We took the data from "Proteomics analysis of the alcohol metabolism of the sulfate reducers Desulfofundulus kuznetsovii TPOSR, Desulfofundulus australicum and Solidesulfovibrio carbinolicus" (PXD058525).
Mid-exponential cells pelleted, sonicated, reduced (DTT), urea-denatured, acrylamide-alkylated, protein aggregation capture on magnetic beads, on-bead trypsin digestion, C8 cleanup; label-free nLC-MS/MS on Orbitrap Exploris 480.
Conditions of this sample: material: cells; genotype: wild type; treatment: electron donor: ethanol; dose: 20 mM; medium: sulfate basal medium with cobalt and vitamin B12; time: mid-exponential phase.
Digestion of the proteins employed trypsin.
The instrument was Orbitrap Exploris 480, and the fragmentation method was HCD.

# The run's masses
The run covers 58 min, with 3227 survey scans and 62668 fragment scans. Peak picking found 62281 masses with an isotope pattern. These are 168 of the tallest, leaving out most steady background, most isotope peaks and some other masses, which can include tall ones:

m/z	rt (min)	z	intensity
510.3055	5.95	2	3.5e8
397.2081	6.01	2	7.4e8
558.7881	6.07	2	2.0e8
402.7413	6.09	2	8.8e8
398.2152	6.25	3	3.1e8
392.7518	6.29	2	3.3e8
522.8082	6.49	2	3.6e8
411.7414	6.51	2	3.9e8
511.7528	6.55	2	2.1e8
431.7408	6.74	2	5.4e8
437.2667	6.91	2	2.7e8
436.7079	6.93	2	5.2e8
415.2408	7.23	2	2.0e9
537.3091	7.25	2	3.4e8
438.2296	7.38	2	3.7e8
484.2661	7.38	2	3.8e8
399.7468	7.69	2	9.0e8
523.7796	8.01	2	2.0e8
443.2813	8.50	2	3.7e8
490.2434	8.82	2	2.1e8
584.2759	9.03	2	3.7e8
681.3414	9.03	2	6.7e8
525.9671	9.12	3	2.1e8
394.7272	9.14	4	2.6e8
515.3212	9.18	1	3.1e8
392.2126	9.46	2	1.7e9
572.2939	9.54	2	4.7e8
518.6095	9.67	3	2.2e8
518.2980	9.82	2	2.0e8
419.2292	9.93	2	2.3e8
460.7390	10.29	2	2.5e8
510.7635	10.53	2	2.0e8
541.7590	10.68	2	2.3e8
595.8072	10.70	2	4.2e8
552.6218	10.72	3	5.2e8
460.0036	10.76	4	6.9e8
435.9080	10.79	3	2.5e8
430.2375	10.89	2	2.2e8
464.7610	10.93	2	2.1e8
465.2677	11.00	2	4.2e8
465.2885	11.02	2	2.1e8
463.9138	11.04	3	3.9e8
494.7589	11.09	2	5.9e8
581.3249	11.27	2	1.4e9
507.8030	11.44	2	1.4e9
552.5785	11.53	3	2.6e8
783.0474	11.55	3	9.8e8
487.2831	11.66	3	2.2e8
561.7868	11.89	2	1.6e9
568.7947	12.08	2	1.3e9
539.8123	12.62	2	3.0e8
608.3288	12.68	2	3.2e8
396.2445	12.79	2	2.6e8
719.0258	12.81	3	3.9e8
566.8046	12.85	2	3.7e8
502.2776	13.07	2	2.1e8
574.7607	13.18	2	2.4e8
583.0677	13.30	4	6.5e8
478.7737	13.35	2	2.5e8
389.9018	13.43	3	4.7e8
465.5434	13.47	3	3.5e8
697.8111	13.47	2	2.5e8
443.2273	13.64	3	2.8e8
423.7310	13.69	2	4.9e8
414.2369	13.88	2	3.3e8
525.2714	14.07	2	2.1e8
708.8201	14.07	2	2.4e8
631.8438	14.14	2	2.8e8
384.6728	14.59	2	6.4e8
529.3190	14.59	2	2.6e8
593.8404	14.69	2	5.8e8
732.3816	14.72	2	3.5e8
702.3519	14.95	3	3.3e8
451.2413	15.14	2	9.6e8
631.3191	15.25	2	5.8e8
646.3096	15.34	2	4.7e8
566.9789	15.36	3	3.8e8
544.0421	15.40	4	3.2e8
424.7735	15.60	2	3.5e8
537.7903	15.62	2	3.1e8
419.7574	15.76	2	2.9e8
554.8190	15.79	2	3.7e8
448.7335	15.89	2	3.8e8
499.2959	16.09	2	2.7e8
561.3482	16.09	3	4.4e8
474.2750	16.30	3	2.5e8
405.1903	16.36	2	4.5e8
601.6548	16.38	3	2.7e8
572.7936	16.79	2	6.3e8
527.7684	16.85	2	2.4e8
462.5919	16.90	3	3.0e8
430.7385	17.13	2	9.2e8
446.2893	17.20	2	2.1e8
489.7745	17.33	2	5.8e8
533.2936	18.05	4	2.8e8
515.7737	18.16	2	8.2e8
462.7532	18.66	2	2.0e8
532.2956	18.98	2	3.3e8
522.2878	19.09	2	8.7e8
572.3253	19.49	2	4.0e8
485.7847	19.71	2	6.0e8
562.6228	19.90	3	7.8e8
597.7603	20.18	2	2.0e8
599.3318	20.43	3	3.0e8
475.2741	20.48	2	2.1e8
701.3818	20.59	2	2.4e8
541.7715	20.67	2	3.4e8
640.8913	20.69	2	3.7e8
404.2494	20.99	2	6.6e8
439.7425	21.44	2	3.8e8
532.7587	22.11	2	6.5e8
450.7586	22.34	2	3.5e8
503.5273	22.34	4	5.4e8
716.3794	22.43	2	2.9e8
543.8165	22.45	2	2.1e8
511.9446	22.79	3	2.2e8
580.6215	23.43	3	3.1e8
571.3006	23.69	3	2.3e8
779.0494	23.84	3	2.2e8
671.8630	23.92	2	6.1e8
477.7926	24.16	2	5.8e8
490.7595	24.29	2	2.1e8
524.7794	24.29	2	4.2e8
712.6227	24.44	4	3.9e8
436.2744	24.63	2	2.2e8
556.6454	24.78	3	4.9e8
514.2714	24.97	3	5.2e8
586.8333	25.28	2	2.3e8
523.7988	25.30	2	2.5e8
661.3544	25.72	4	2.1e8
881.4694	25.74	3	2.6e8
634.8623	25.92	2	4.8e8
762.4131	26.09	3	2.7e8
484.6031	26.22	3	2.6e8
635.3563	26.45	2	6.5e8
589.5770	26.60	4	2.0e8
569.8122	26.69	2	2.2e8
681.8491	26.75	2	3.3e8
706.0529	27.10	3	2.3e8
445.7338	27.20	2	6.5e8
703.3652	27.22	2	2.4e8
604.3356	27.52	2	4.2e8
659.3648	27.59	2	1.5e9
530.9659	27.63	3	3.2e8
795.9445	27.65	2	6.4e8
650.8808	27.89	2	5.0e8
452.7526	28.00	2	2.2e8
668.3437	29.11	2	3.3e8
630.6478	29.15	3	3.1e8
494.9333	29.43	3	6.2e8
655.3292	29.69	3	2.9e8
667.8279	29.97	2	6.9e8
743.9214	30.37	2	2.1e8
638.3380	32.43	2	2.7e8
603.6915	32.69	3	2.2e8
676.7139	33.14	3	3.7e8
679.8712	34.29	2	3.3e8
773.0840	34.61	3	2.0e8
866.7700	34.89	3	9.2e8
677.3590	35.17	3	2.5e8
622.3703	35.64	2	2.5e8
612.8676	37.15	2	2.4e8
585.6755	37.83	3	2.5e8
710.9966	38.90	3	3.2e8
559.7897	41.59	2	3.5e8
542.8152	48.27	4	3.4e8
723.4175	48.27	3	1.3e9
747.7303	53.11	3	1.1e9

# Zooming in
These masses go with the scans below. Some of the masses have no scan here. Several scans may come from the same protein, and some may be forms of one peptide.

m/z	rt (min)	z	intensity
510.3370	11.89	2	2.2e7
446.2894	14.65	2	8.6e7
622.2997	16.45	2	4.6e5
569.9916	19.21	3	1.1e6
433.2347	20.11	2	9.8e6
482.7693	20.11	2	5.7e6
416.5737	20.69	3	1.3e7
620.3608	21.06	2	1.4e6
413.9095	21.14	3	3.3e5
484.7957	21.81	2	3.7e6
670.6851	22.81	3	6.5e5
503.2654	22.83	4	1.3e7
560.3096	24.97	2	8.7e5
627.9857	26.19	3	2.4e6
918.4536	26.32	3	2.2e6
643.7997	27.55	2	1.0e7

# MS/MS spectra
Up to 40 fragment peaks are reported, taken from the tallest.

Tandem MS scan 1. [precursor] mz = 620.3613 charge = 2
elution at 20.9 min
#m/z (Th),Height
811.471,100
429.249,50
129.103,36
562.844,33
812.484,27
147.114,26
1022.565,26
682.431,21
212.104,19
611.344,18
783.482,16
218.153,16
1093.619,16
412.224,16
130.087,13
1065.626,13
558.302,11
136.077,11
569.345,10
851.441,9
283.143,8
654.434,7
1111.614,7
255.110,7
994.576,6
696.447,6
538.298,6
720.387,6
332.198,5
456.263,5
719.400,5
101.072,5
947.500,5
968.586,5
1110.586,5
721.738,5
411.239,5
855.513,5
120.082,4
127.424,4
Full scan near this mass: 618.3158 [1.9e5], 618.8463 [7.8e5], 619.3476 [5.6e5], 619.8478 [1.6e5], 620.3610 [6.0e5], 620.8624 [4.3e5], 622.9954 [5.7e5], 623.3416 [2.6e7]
Best candidate: DRLALLEPNAK (confident, 99%)
From: Capsular biosynthesis protein CpsI (C3Y92_20000, A0A4V0YRF9, Solidesulfovibrio carbinolicus)
Peak assignments:
* 129.103 = y(1)-H2O
* 130.087 = y(1)-NH3
* 147.114 = y(1)
* 212.104 = int. PN
* 218.153 = y(2)
* 255.110 = b(2)-NH3
* 283.143 = int. PNA
* 332.198 = y(3)
* 411.239 = y(4)-H2O
* 412.224 = y(4)-NH3
* 429.249 = y(4)
* 456.263 = b(4)
* 538.298 = b(10)-H2O++
* 558.302 = y(5)
* 562.844 = y(10)++
* 569.345 = b(5)
* 611.344 = prec-H2O++
* 654.434 = a(6)
* 682.431 = b(6)
* 783.482 = a(7)
* 811.471 = b(7)
* 855.513 = y(8)
* 968.586 = y(9)
* 994.576 = a(9)
* 1022.565 = b(9)
* 1093.619 = b(10)

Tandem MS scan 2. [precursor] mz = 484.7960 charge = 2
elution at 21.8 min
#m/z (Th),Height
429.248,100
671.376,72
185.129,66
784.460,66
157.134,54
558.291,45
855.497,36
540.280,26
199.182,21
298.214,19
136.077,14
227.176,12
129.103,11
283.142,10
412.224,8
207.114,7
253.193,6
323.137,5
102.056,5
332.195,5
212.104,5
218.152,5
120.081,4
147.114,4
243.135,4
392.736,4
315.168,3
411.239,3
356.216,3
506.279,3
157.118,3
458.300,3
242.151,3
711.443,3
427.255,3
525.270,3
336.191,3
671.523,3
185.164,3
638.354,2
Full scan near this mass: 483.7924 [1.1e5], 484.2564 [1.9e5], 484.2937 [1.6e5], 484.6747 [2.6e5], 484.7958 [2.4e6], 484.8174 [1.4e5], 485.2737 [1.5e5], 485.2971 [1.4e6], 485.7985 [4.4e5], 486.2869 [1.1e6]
Relative to scan 1, the neutral mass is about 271.13 Da lighter. Recurring here: scan 1's y(1), y(2), y(3), y(4), y(5) and y(8). Moved by the same mass: scan 1's b(4) to 185.129 (b(2) here), b(5) to 298.214 (b(3) here).
Best candidate: LALLEPNAK (confident, 99%)
From: Capsular biosynthesis protein CpsI (C3Y92_20000, A0A4V0YRF9, Solidesulfovibrio carbinolicus)
Peak assignments:
* 102.056 = E immonium
* 129.103 = y(1)-H2O
* 147.114 = y(1)
* 157.134 = a(2)
* 185.129 = b(2)
* 199.182 = int. LL-CO
* 212.104 = int. PN
* 218.152 = y(2)
* 227.176 = int. LL
* 243.135 = int. LE
* 283.142 = int. PNA
* 298.214 = b(3)
* 315.168 = y(3)-NH3
* 332.195 = y(3)
* 336.191 = y(6)++
* 392.736 = y(7)++
* 411.239 = y(4)-H2O
* 412.224 = y(4)-NH3
* 427.255 = int. ALLE
* 429.248 = y(4)
* 540.280 = y(5)-H2O
* 558.291 = y(5)
* 671.376 = y(6)
* 784.460 = y(7)
* 855.497 = y(8)

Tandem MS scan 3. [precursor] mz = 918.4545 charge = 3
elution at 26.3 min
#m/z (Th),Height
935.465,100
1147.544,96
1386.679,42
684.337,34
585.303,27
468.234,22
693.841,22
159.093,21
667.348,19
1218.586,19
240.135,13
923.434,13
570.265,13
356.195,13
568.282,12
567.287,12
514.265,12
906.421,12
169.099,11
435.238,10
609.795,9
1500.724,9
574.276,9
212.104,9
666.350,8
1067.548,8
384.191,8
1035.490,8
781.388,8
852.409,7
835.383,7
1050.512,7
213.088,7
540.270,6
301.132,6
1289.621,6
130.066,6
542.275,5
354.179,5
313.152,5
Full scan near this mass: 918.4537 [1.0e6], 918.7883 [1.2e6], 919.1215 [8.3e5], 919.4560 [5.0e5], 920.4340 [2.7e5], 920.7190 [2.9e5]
Best candidate: VTQNAAVPNTAWNPAAPDPGSSTAPYR (probable, 90%)
From: Capsular biosynthesis protein CpsI (C3Y92_20000, A0A4V0YRF9, Solidesulfovibrio carbinolicus)
Peak assignments:
* 159.093 = W immonium
* 169.099 = int. PA
* 212.104 = int. PN
* 213.088 = int. PD
* 240.135 = int. PAA
* 301.132 = int. WN
* 313.152 = int. PNT
* 354.179 = int. NPAA
* 356.195 = int. NAAV
* 384.191 = int. PNTA
* 435.238 = y(3)
* 468.234 = y(9)++
* 514.265 = b(5)
* 567.287 = b(6)-H2O
* 568.282 = b(6)-NH3
* 574.276 = y(11)++
* 585.303 = b(6)
* 609.795 = y(12)++
* 667.348 = b(7)-NH3
* 693.841 = y(14)++
* 781.388 = y(7)
* 835.383 = y(16)-NH3++
* 935.465 = y(9)
* 1035.490 = y(20)++
* 1067.548 = b(11)
* 1147.544 = y(11)
* 1218.586 = y(12)
* 1289.621 = y(13)
* 1386.679 = y(14)
* 1500.724 = y(15)

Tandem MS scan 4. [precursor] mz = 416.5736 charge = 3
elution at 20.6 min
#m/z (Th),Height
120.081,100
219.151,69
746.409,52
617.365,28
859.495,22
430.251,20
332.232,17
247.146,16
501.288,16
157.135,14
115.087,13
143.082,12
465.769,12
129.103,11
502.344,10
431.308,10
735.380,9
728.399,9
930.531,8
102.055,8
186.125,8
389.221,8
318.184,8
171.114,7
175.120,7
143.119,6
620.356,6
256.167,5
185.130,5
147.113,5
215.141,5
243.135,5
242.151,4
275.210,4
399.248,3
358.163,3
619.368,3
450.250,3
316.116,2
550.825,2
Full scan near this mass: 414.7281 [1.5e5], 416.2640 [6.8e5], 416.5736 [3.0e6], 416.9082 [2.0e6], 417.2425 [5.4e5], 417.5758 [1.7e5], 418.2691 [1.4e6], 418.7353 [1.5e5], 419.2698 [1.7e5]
Best candidate: FVAAIEDAVGKK (confident, 99%)
From: Capsular biosynthesis protein CpsI (C3Y92_20000, A0A4V0YRF9, Solidesulfovibrio carbinolicus)
Peak assignments:
* 102.055 = E immonium
* 115.087 = int. AA-CO
* 120.081 = F immonium
* 129.103 = y(1)-H2O
* 143.082 = int. AA
* 143.119 = int. VA-CO
* 147.113 = y(1)
* 157.135 = int. AI-CO
* 171.114 = int. VA
* 185.130 = int. AI
* 186.125 = int. GK
* 215.141 = int. IE-CO
* 219.151 = a(2)
* 242.151 = int. VAA
* 243.135 = int. IE
* 247.146 = b(2)
* 256.167 = int. AAI
* 275.210 = y(2)
* 316.116 = int. EDA
* 318.184 = b(3)
* 332.232 = y(3)
* 358.163 = int. IED
* 389.221 = b(4)
* 430.251 = y(8)++
* 465.769 = y(9)++
* 501.288 = y(10)++
* 502.344 = y(5)
* 550.825 = y(11)++
* 617.365 = y(6)
* 728.399 = y(7)-H2O
* 746.409 = y(7)
* 859.495 = y(8)
* 930.531 = y(9)

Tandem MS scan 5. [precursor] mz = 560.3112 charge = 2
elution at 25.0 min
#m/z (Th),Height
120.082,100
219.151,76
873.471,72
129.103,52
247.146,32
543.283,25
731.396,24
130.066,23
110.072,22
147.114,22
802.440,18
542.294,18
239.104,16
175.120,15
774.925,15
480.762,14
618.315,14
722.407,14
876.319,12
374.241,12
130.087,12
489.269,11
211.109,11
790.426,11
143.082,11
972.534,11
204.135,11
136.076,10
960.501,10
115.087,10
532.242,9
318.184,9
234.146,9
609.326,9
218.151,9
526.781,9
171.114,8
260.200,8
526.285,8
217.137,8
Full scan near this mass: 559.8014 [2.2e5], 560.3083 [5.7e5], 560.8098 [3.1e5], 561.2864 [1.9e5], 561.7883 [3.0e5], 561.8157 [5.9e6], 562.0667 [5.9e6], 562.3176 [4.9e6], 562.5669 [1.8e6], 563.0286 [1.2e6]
Compared with scan 4, this peptide measures about 128.09 Da lighter. The peaks in common include scan 4's b(2), b(3) and y(1). Moved by the same mass: scan 4's y(3) to 204.135 (y(2) here), y(6) to 489.269 (y(5) here), y(7) to 618.315 (y(6) here), y(8) to 731.396 (y(7) here), y(9) to 802.440 (y(8) here).
Best candidate: FVAAIEDAVGK (confident, 99%)
From: Capsular biosynthesis protein CpsI (C3Y92_20000, A0A4V0YRF9, Solidesulfovibrio carbinolicus)
Peak assignments:
* 115.087 = int. AA-CO
* 120.082 = F immonium
* 129.103 = y(1)-H2O
* 130.087 = y(1)-NH3
* 143.082 = int. AA
* 147.114 = y(1)
* 171.114 = int. VA
* 204.135 = y(2)
* 219.151 = a(2)
* 247.146 = b(2)
* 318.184 = b(3)
* 374.241 = y(4)
* 489.269 = y(5)
* 618.315 = y(6)
* 731.396 = y(7)
* 802.440 = y(8)
* 873.471 = y(9)
* 972.534 = y(10)

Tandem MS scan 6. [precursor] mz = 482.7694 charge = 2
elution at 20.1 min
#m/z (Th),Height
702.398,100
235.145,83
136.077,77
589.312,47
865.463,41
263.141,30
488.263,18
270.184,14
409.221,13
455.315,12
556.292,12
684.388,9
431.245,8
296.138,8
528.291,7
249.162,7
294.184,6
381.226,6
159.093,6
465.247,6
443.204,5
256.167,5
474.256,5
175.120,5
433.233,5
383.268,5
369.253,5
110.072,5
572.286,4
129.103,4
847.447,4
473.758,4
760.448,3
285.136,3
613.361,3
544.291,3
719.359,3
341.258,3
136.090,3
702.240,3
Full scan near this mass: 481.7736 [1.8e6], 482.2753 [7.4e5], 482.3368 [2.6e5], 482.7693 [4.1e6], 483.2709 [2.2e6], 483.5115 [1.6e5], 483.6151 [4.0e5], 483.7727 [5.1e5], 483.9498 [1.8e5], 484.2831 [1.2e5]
Best candidate: VYLTGHFK (confident, 99%)
From: Small ribosomal subunit protein uS15 (rpsO, A0A4P6HI97, Solidesulfovibrio carbinolicus)
Peak assignments:
* 110.072 = H immonium
* 129.103 = y(1)-H2O
* 136.077 = Y immonium
* 235.145 = a(2)
* 263.141 = b(2)
* 285.136 = int. HF
* 294.184 = y(2)
* 296.138 = int. TGH
* 409.221 = int. LTGH
* 431.245 = y(3)
* 433.233 = y(7)++
* 443.204 = int. TGHF
* 473.758 = prec-H2O++
* 474.256 = prec-NH3++
* 488.263 = y(4)
* 572.286 = y(5)-NH3
* 589.312 = y(5)
* 684.388 = y(6)-H2O
* 702.398 = y(6)
* 847.447 = y(7)-H2O
* 865.463 = y(7)

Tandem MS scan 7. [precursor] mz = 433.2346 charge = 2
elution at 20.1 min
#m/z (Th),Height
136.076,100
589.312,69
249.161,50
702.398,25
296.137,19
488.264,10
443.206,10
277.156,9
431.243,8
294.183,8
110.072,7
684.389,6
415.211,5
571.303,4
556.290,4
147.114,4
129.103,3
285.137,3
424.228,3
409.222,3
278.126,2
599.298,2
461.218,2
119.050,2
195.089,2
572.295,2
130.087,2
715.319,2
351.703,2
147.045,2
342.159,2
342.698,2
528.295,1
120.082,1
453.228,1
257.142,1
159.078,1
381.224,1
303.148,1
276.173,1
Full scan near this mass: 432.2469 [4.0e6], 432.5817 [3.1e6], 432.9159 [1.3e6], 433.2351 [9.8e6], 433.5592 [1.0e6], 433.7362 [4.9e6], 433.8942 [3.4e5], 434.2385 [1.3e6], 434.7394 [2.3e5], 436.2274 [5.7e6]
Against scan 6, the neutral mass is about 99.07 Da lighter. The two peak together, so the shorter may have broken off the longer in the ion source. The peaks in common include scan 6's y(2), y(3), y(4), y(5) and y(6).
Best candidate: YLTGHFK (confident, 99%)
From: Small ribosomal subunit protein uS15 (rpsO, A0A4P6HI97, Solidesulfovibrio carbinolicus)
Peak assignments:
* 110.072 = H immonium
* 120.082 = F immonium
* 129.103 = y(1)-H2O
* 130.087 = y(1)-NH3
* 136.076 = Y immonium
* 147.114 = y(1)
* 159.078 = int. TG
* 195.089 = int. GH
* 249.161 = a(2)
* 257.142 = int. HF-CO
* 276.173 = y(2)-H2O
* 277.156 = b(2)
* 278.126 = int. TGH-H2O
* 285.137 = int. HF
* 294.183 = y(2)
* 296.137 = int. TGH
* 342.159 = int. GHF
* 342.698 = y(6)-H2O++
* 351.703 = y(6)++
* 409.222 = int. LTGH
* 424.228 = prec-H2O++
* 431.243 = y(3)
* 443.206 = int. TGHF
* 488.264 = y(4)
* 571.303 = y(5)-H2O
* 589.312 = y(5)
* 684.389 = y(6)-H2O
* 702.398 = y(6)

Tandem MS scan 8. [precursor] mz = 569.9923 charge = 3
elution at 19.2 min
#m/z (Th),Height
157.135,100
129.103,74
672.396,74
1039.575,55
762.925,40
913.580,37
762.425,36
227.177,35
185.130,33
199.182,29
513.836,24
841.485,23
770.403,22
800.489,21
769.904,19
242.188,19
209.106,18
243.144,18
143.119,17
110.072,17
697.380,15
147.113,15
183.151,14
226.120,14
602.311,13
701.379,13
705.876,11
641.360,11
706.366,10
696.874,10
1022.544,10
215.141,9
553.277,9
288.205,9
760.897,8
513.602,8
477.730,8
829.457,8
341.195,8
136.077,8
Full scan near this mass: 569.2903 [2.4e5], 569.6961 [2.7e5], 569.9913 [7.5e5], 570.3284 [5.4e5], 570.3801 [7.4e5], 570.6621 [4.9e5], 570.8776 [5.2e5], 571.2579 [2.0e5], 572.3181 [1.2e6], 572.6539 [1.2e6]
Best candidate: AILENKPIQVFNHGK (confident, 99%)
From: Capsular biosynthesis protein CpsI (C3Y92_20000, A0A4V0YRF9, Solidesulfovibrio carbinolicus)
Peak assignments:
* 110.072 = H immonium
* 129.103 = y(1)-H2O
* 147.113 = y(1)
* 157.135 = a(2)
* 185.130 = b(2)
* 341.195 = y(3)
* 602.311 = y(5)
* 641.360 = y(11)++
* 696.874 = y(12)-H2O++
* 697.380 = y(12)-H2O++ isotope
* 701.379 = y(6)
* 705.876 = y(12)++
* 762.425 = y(13)++
* 762.925 = y(13)++ isotope
* 1022.544 = y(9)-NH3
* 1039.575 = y(9)

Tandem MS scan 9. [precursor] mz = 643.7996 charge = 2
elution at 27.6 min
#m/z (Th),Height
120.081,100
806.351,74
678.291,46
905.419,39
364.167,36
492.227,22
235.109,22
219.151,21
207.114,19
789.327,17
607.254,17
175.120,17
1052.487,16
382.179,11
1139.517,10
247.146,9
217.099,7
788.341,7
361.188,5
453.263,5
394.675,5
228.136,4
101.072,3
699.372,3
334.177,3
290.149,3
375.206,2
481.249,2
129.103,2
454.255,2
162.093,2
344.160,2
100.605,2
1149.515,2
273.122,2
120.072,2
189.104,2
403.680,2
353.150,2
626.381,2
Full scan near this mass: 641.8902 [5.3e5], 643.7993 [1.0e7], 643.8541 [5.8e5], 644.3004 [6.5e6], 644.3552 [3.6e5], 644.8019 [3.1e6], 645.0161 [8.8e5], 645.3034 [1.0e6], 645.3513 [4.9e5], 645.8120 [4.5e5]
Best candidate: FSFVQADMADR (confident, 99%)
From: Capsular biosynthesis protein CpsI (C3Y92_20000, A0A4V0YRF9, Solidesulfovibrio carbinolicus)
Peak assignments:
* 101.072 = Q immonium
* 120.081 = F immonium
* 175.120 = y(1)
* 207.114 = a(2)
* 217.099 = b(2)-H2O
* 219.151 = int. FV-CO
* 228.136 = int. VQ
* 235.109 = b(2)
* 247.146 = int. FV
* 273.122 = y(2)-NH3
* 290.149 = y(2)
* 334.177 = int. SFV
* 344.160 = y(3)-NH3
* 361.188 = y(3)
* 364.167 = b(3)-H2O
* 375.206 = int. FVQ
* 382.179 = b(3)
* 394.675 = y(7)-H2O++
* 403.680 = y(7)++
* 481.249 = b(4)
* 492.227 = y(4)
* 607.254 = y(5)
* 678.291 = y(6)
* 788.341 = y(7)-H2O
* 789.327 = y(7)-NH3
* 806.351 = y(7)
* 905.419 = y(8)
* 1052.487 = y(9)
* 1139.517 = y(10)

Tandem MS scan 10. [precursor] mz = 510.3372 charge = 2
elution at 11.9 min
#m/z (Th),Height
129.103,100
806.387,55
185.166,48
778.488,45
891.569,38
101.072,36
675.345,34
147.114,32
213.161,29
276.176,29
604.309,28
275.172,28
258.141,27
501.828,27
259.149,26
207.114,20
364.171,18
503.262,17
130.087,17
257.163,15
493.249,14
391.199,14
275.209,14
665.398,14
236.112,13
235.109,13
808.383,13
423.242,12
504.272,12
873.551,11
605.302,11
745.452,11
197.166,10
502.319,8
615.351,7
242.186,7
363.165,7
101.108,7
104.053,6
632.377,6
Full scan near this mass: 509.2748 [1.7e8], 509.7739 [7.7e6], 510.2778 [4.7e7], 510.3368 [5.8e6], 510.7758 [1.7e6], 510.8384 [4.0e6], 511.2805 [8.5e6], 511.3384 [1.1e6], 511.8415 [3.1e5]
Best candidate: KLLNYLKK (probable, 95%)
From: Small ribosomal subunit protein uS15 (rpsO, A0A4P6HI97, Solidesulfovibrio carbinolicus)
Peak assignments:
* 101.108 = a(1)
* 129.103 = y(1)-H2O
* 130.087 = y(1)-NH3
* 147.114 = y(1)
* 242.186 = b(2)
* 275.209 = y(2)
* 391.199 = int. LNY
* 501.828 = prec-NH3++
* 615.351 = b(5)-NH3
* 632.377 = b(5)
* 665.398 = y(5)
* 745.452 = b(6)
* 778.488 = y(6)
* 873.551 = b(7)
* 891.569 = y(7)

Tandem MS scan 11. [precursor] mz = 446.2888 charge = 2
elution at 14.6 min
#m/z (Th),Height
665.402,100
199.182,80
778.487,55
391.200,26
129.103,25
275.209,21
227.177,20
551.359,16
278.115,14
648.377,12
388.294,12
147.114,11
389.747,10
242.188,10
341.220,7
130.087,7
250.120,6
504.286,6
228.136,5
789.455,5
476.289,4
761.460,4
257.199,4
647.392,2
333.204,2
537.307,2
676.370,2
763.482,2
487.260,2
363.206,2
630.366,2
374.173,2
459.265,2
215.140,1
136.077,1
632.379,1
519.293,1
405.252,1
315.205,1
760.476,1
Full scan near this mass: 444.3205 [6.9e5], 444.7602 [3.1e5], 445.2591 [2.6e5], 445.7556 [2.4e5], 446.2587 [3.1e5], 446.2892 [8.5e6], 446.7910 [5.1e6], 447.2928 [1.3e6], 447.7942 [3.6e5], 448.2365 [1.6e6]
Compared with scan 10, this peptide measures about 128.10 Da lighter. The peaks in common include that scan's y(1), y(2), y(5) and y(6). Moved by the same mass: that scan's b(5) to 504.286 (b(4) here).
Best candidate: LLNYLKK (confident, 99%)
From: Small ribosomal subunit protein uS15 (rpsO, A0A4P6HI97, Solidesulfovibrio carbinolicus)
Peak assignments:
* 129.103 = y(1)-H2O
* 130.087 = y(1)-NH3
* 136.077 = Y immonium
* 147.114 = y(1)
* 199.182 = a(2)
* 227.177 = b(2)
* 228.136 = int. LN
* 242.188 = int. LK
* 250.120 = int. NY-CO
* 257.199 = y(2)-H2O
* 275.209 = y(2)
* 278.115 = int. NY
* 333.204 = y(5)++
* 341.220 = b(3)
* 388.294 = y(3)
* 389.747 = y(6)++
* 391.200 = int. LNY
* 405.252 = int. YLK
* 476.289 = a(4)
* 487.260 = b(4)-NH3
* 504.286 = b(4)
* 519.293 = int. NYLK
* 551.359 = y(4)
* 648.377 = y(5)-NH3
* 665.402 = y(5)
* 761.460 = y(6)-NH3
* 778.487 = y(6)

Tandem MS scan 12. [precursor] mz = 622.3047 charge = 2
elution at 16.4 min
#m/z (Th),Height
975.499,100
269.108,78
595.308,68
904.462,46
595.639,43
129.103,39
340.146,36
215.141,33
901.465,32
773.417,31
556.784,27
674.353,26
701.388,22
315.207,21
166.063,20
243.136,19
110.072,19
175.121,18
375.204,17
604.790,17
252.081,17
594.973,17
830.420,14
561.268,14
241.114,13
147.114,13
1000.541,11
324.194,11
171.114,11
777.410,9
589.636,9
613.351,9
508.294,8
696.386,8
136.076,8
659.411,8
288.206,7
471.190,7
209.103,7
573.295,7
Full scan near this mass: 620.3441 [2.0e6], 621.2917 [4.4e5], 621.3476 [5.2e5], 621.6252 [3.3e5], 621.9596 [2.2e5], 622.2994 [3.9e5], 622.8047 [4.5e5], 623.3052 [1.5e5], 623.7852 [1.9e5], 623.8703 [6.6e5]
Best candidate: MHAMVLADAER (confident, 99%)
From: Electron transporter HydN (C3Y92_01380, A0A4P6HFS5, Solidesulfovibrio carbinolicus)
Peak assignments:
* 110.072 = H immonium
* 175.121 = y(1)
* 209.103 = int. HA
* 241.114 = a(2)
* 269.108 = b(2)
* 340.146 = b(3)
* 375.204 = y(3)
* 471.190 = b(4)
* 556.784 = y(10)++
* 561.268 = y(5)
* 674.353 = y(6)
* 773.417 = y(7)
* 904.462 = y(8)
* 975.499 = y(9)

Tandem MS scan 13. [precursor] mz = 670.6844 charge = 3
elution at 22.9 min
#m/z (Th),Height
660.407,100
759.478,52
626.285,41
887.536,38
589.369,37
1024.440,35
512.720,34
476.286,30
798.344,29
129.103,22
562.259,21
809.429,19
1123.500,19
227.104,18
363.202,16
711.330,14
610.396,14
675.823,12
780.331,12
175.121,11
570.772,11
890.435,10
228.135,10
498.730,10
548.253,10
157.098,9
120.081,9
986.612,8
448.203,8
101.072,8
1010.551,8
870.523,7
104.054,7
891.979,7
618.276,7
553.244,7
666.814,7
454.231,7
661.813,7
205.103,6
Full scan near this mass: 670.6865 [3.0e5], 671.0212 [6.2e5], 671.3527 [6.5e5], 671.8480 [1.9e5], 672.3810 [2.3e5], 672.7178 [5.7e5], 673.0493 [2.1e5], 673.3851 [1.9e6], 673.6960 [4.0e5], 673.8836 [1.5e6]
Best candidate: KHDGDTGSPEVQVALLTSR (confident, 99%)
From: Small ribosomal subunit protein uS15 (rpsO, A0A4P6HI97, Solidesulfovibrio carbinolicus)
Peak assignments:
* 101.072 = Q immonium
* 175.121 = y(1)
* 227.104 = int. PE
* 228.135 = int. VQ
* 363.202 = y(3)
* 448.203 = b(9)++
* 454.231 = int. PEVQ
* 476.286 = y(4)
* 512.720 = b(10)++
* 553.244 = b(5)
* 562.259 = b(11)++
* 589.369 = y(5)
* 626.285 = b(12)++
* 660.407 = y(6)
* 666.814 = b(13)-H2O++
* 675.823 = b(13)++
* 711.330 = b(14)++
* 759.478 = y(7)
* 780.331 = b(8)-H2O
* 798.344 = b(8)
* 870.523 = y(8)-NH3
* 887.536 = y(8)
* 986.612 = y(9)
* 1024.440 = b(10)
* 1123.500 = b(11)

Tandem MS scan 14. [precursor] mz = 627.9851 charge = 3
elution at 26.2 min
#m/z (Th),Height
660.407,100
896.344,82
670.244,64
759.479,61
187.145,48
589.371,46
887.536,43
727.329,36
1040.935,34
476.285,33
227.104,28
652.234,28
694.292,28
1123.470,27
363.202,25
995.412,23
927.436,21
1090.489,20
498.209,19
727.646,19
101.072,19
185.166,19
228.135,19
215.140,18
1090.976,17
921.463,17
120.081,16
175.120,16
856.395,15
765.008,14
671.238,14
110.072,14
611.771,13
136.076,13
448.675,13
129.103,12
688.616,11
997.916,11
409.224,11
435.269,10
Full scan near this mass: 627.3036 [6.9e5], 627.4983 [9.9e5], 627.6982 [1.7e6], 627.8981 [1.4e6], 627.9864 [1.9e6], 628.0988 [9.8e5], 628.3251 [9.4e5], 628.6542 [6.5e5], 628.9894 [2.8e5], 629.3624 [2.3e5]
Compared with scan 13, the neutral mass is about 128.10 Da lighter. Recurring here: that scan's y(1), y(3), y(4), y(5), y(6), y(7) and y(8). Moved by the same mass, divided by the ion's charge: that scan's b(8) to 670.244 (b(7) here), b(10) to 896.344 (b(9) here), b(10)++ to 448.675 (b(9)++ here), b(11) to 995.412 (b(10) here), b(11)++ to 498.209 (b(10)++ here).
Best candidate: HDGDTGSPEVQVALLTSR (confident, 99%)
From: Small ribosomal subunit protein uS15 (rpsO, A0A4P6HI97, Solidesulfovibrio carbinolicus)
Peak assignments:
* 101.072 = Q immonium
* 110.072 = H immonium
* 175.120 = y(1)
* 187.145 = int. LT-CO
* 215.140 = int. LT
* 227.104 = int. PE
* 228.135 = int. VQ
* 363.202 = y(3)
* 435.269 = y(8)-H2O++
* 448.675 = b(9)++
* 476.285 = y(4)
* 498.209 = b(10)++
* 589.371 = y(5)
* 611.771 = b(12)++
* 652.234 = b(7)-H2O
* 660.407 = y(6)
* 670.244 = b(7)
* 759.479 = y(7)
* 887.536 = y(8)
* 896.344 = b(9)
* 995.412 = b(10)
* 1123.470 = b(11)

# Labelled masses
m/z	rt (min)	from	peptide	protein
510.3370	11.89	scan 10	KLLNYLKK	rpsO
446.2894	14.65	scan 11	LLNYLKK	rpsO
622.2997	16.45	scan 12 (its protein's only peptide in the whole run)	MHAMVLADAER	Electron transporter HydN (A0A4P6HFS5) (rests on one peptide)
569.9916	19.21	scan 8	AILENKPIQVFNHGK	Capsular biosynthesis protein CpsI (A0A4V0YRF9)
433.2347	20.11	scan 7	YLTGHFK	rpsO
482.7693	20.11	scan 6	VYLTGHFK	rpsO
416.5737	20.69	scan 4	FVAAIEDAVGKK	Capsular biosynthesis protein CpsI (A0A4V0YRF9)
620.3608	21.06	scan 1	DRLALLEPNAK	Capsular biosynthesis protein CpsI (A0A4V0YRF9)
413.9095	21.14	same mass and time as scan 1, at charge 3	DRLALLEPNAK	Capsular biosynthesis protein CpsI (A0A4V0YRF9)
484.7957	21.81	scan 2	LALLEPNAK	Capsular biosynthesis protein CpsI (A0A4V0YRF9)
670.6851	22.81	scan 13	KHDGDTGSPEVQVALLTSR	rpsO
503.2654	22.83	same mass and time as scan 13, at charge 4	KHDGDTGSPEVQVALLTSR	rpsO
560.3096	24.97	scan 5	FVAAIEDAVGK	Capsular biosynthesis protein CpsI (A0A4V0YRF9)
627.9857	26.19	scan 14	HDGDTGSPEVQVALLTSR	rpsO
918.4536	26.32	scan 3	VTQNAAVPNTAWNPAAPDPGSSTAPYR	Capsular biosynthesis protein CpsI (A0A4V0YRF9)
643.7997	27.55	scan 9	FSFVQADMADR	Capsular biosynthesis protein CpsI (A0A4V0YRF9)

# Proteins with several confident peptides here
- Scans 1, 2, 3, 4, 5, 8 and 9: 7 peptides of Capsular biosynthesis protein CpsI (C3Y92_20000, A0A4V0YRF9, Solidesulfovibrio carbinolicus). These scans cover residues 44-65, 199-213, 231-257 and 272-283 of its 336 residues.
- Scans 6, 7, 10, 11, 13 and 14: 6 peptides of Small ribosomal subunit protein uS15 (rpsO, A0A4P6HI97, Solidesulfovibrio carbinolicus). These scans cover residues 17-35, 37-44 and 65-72 of its 89 residues.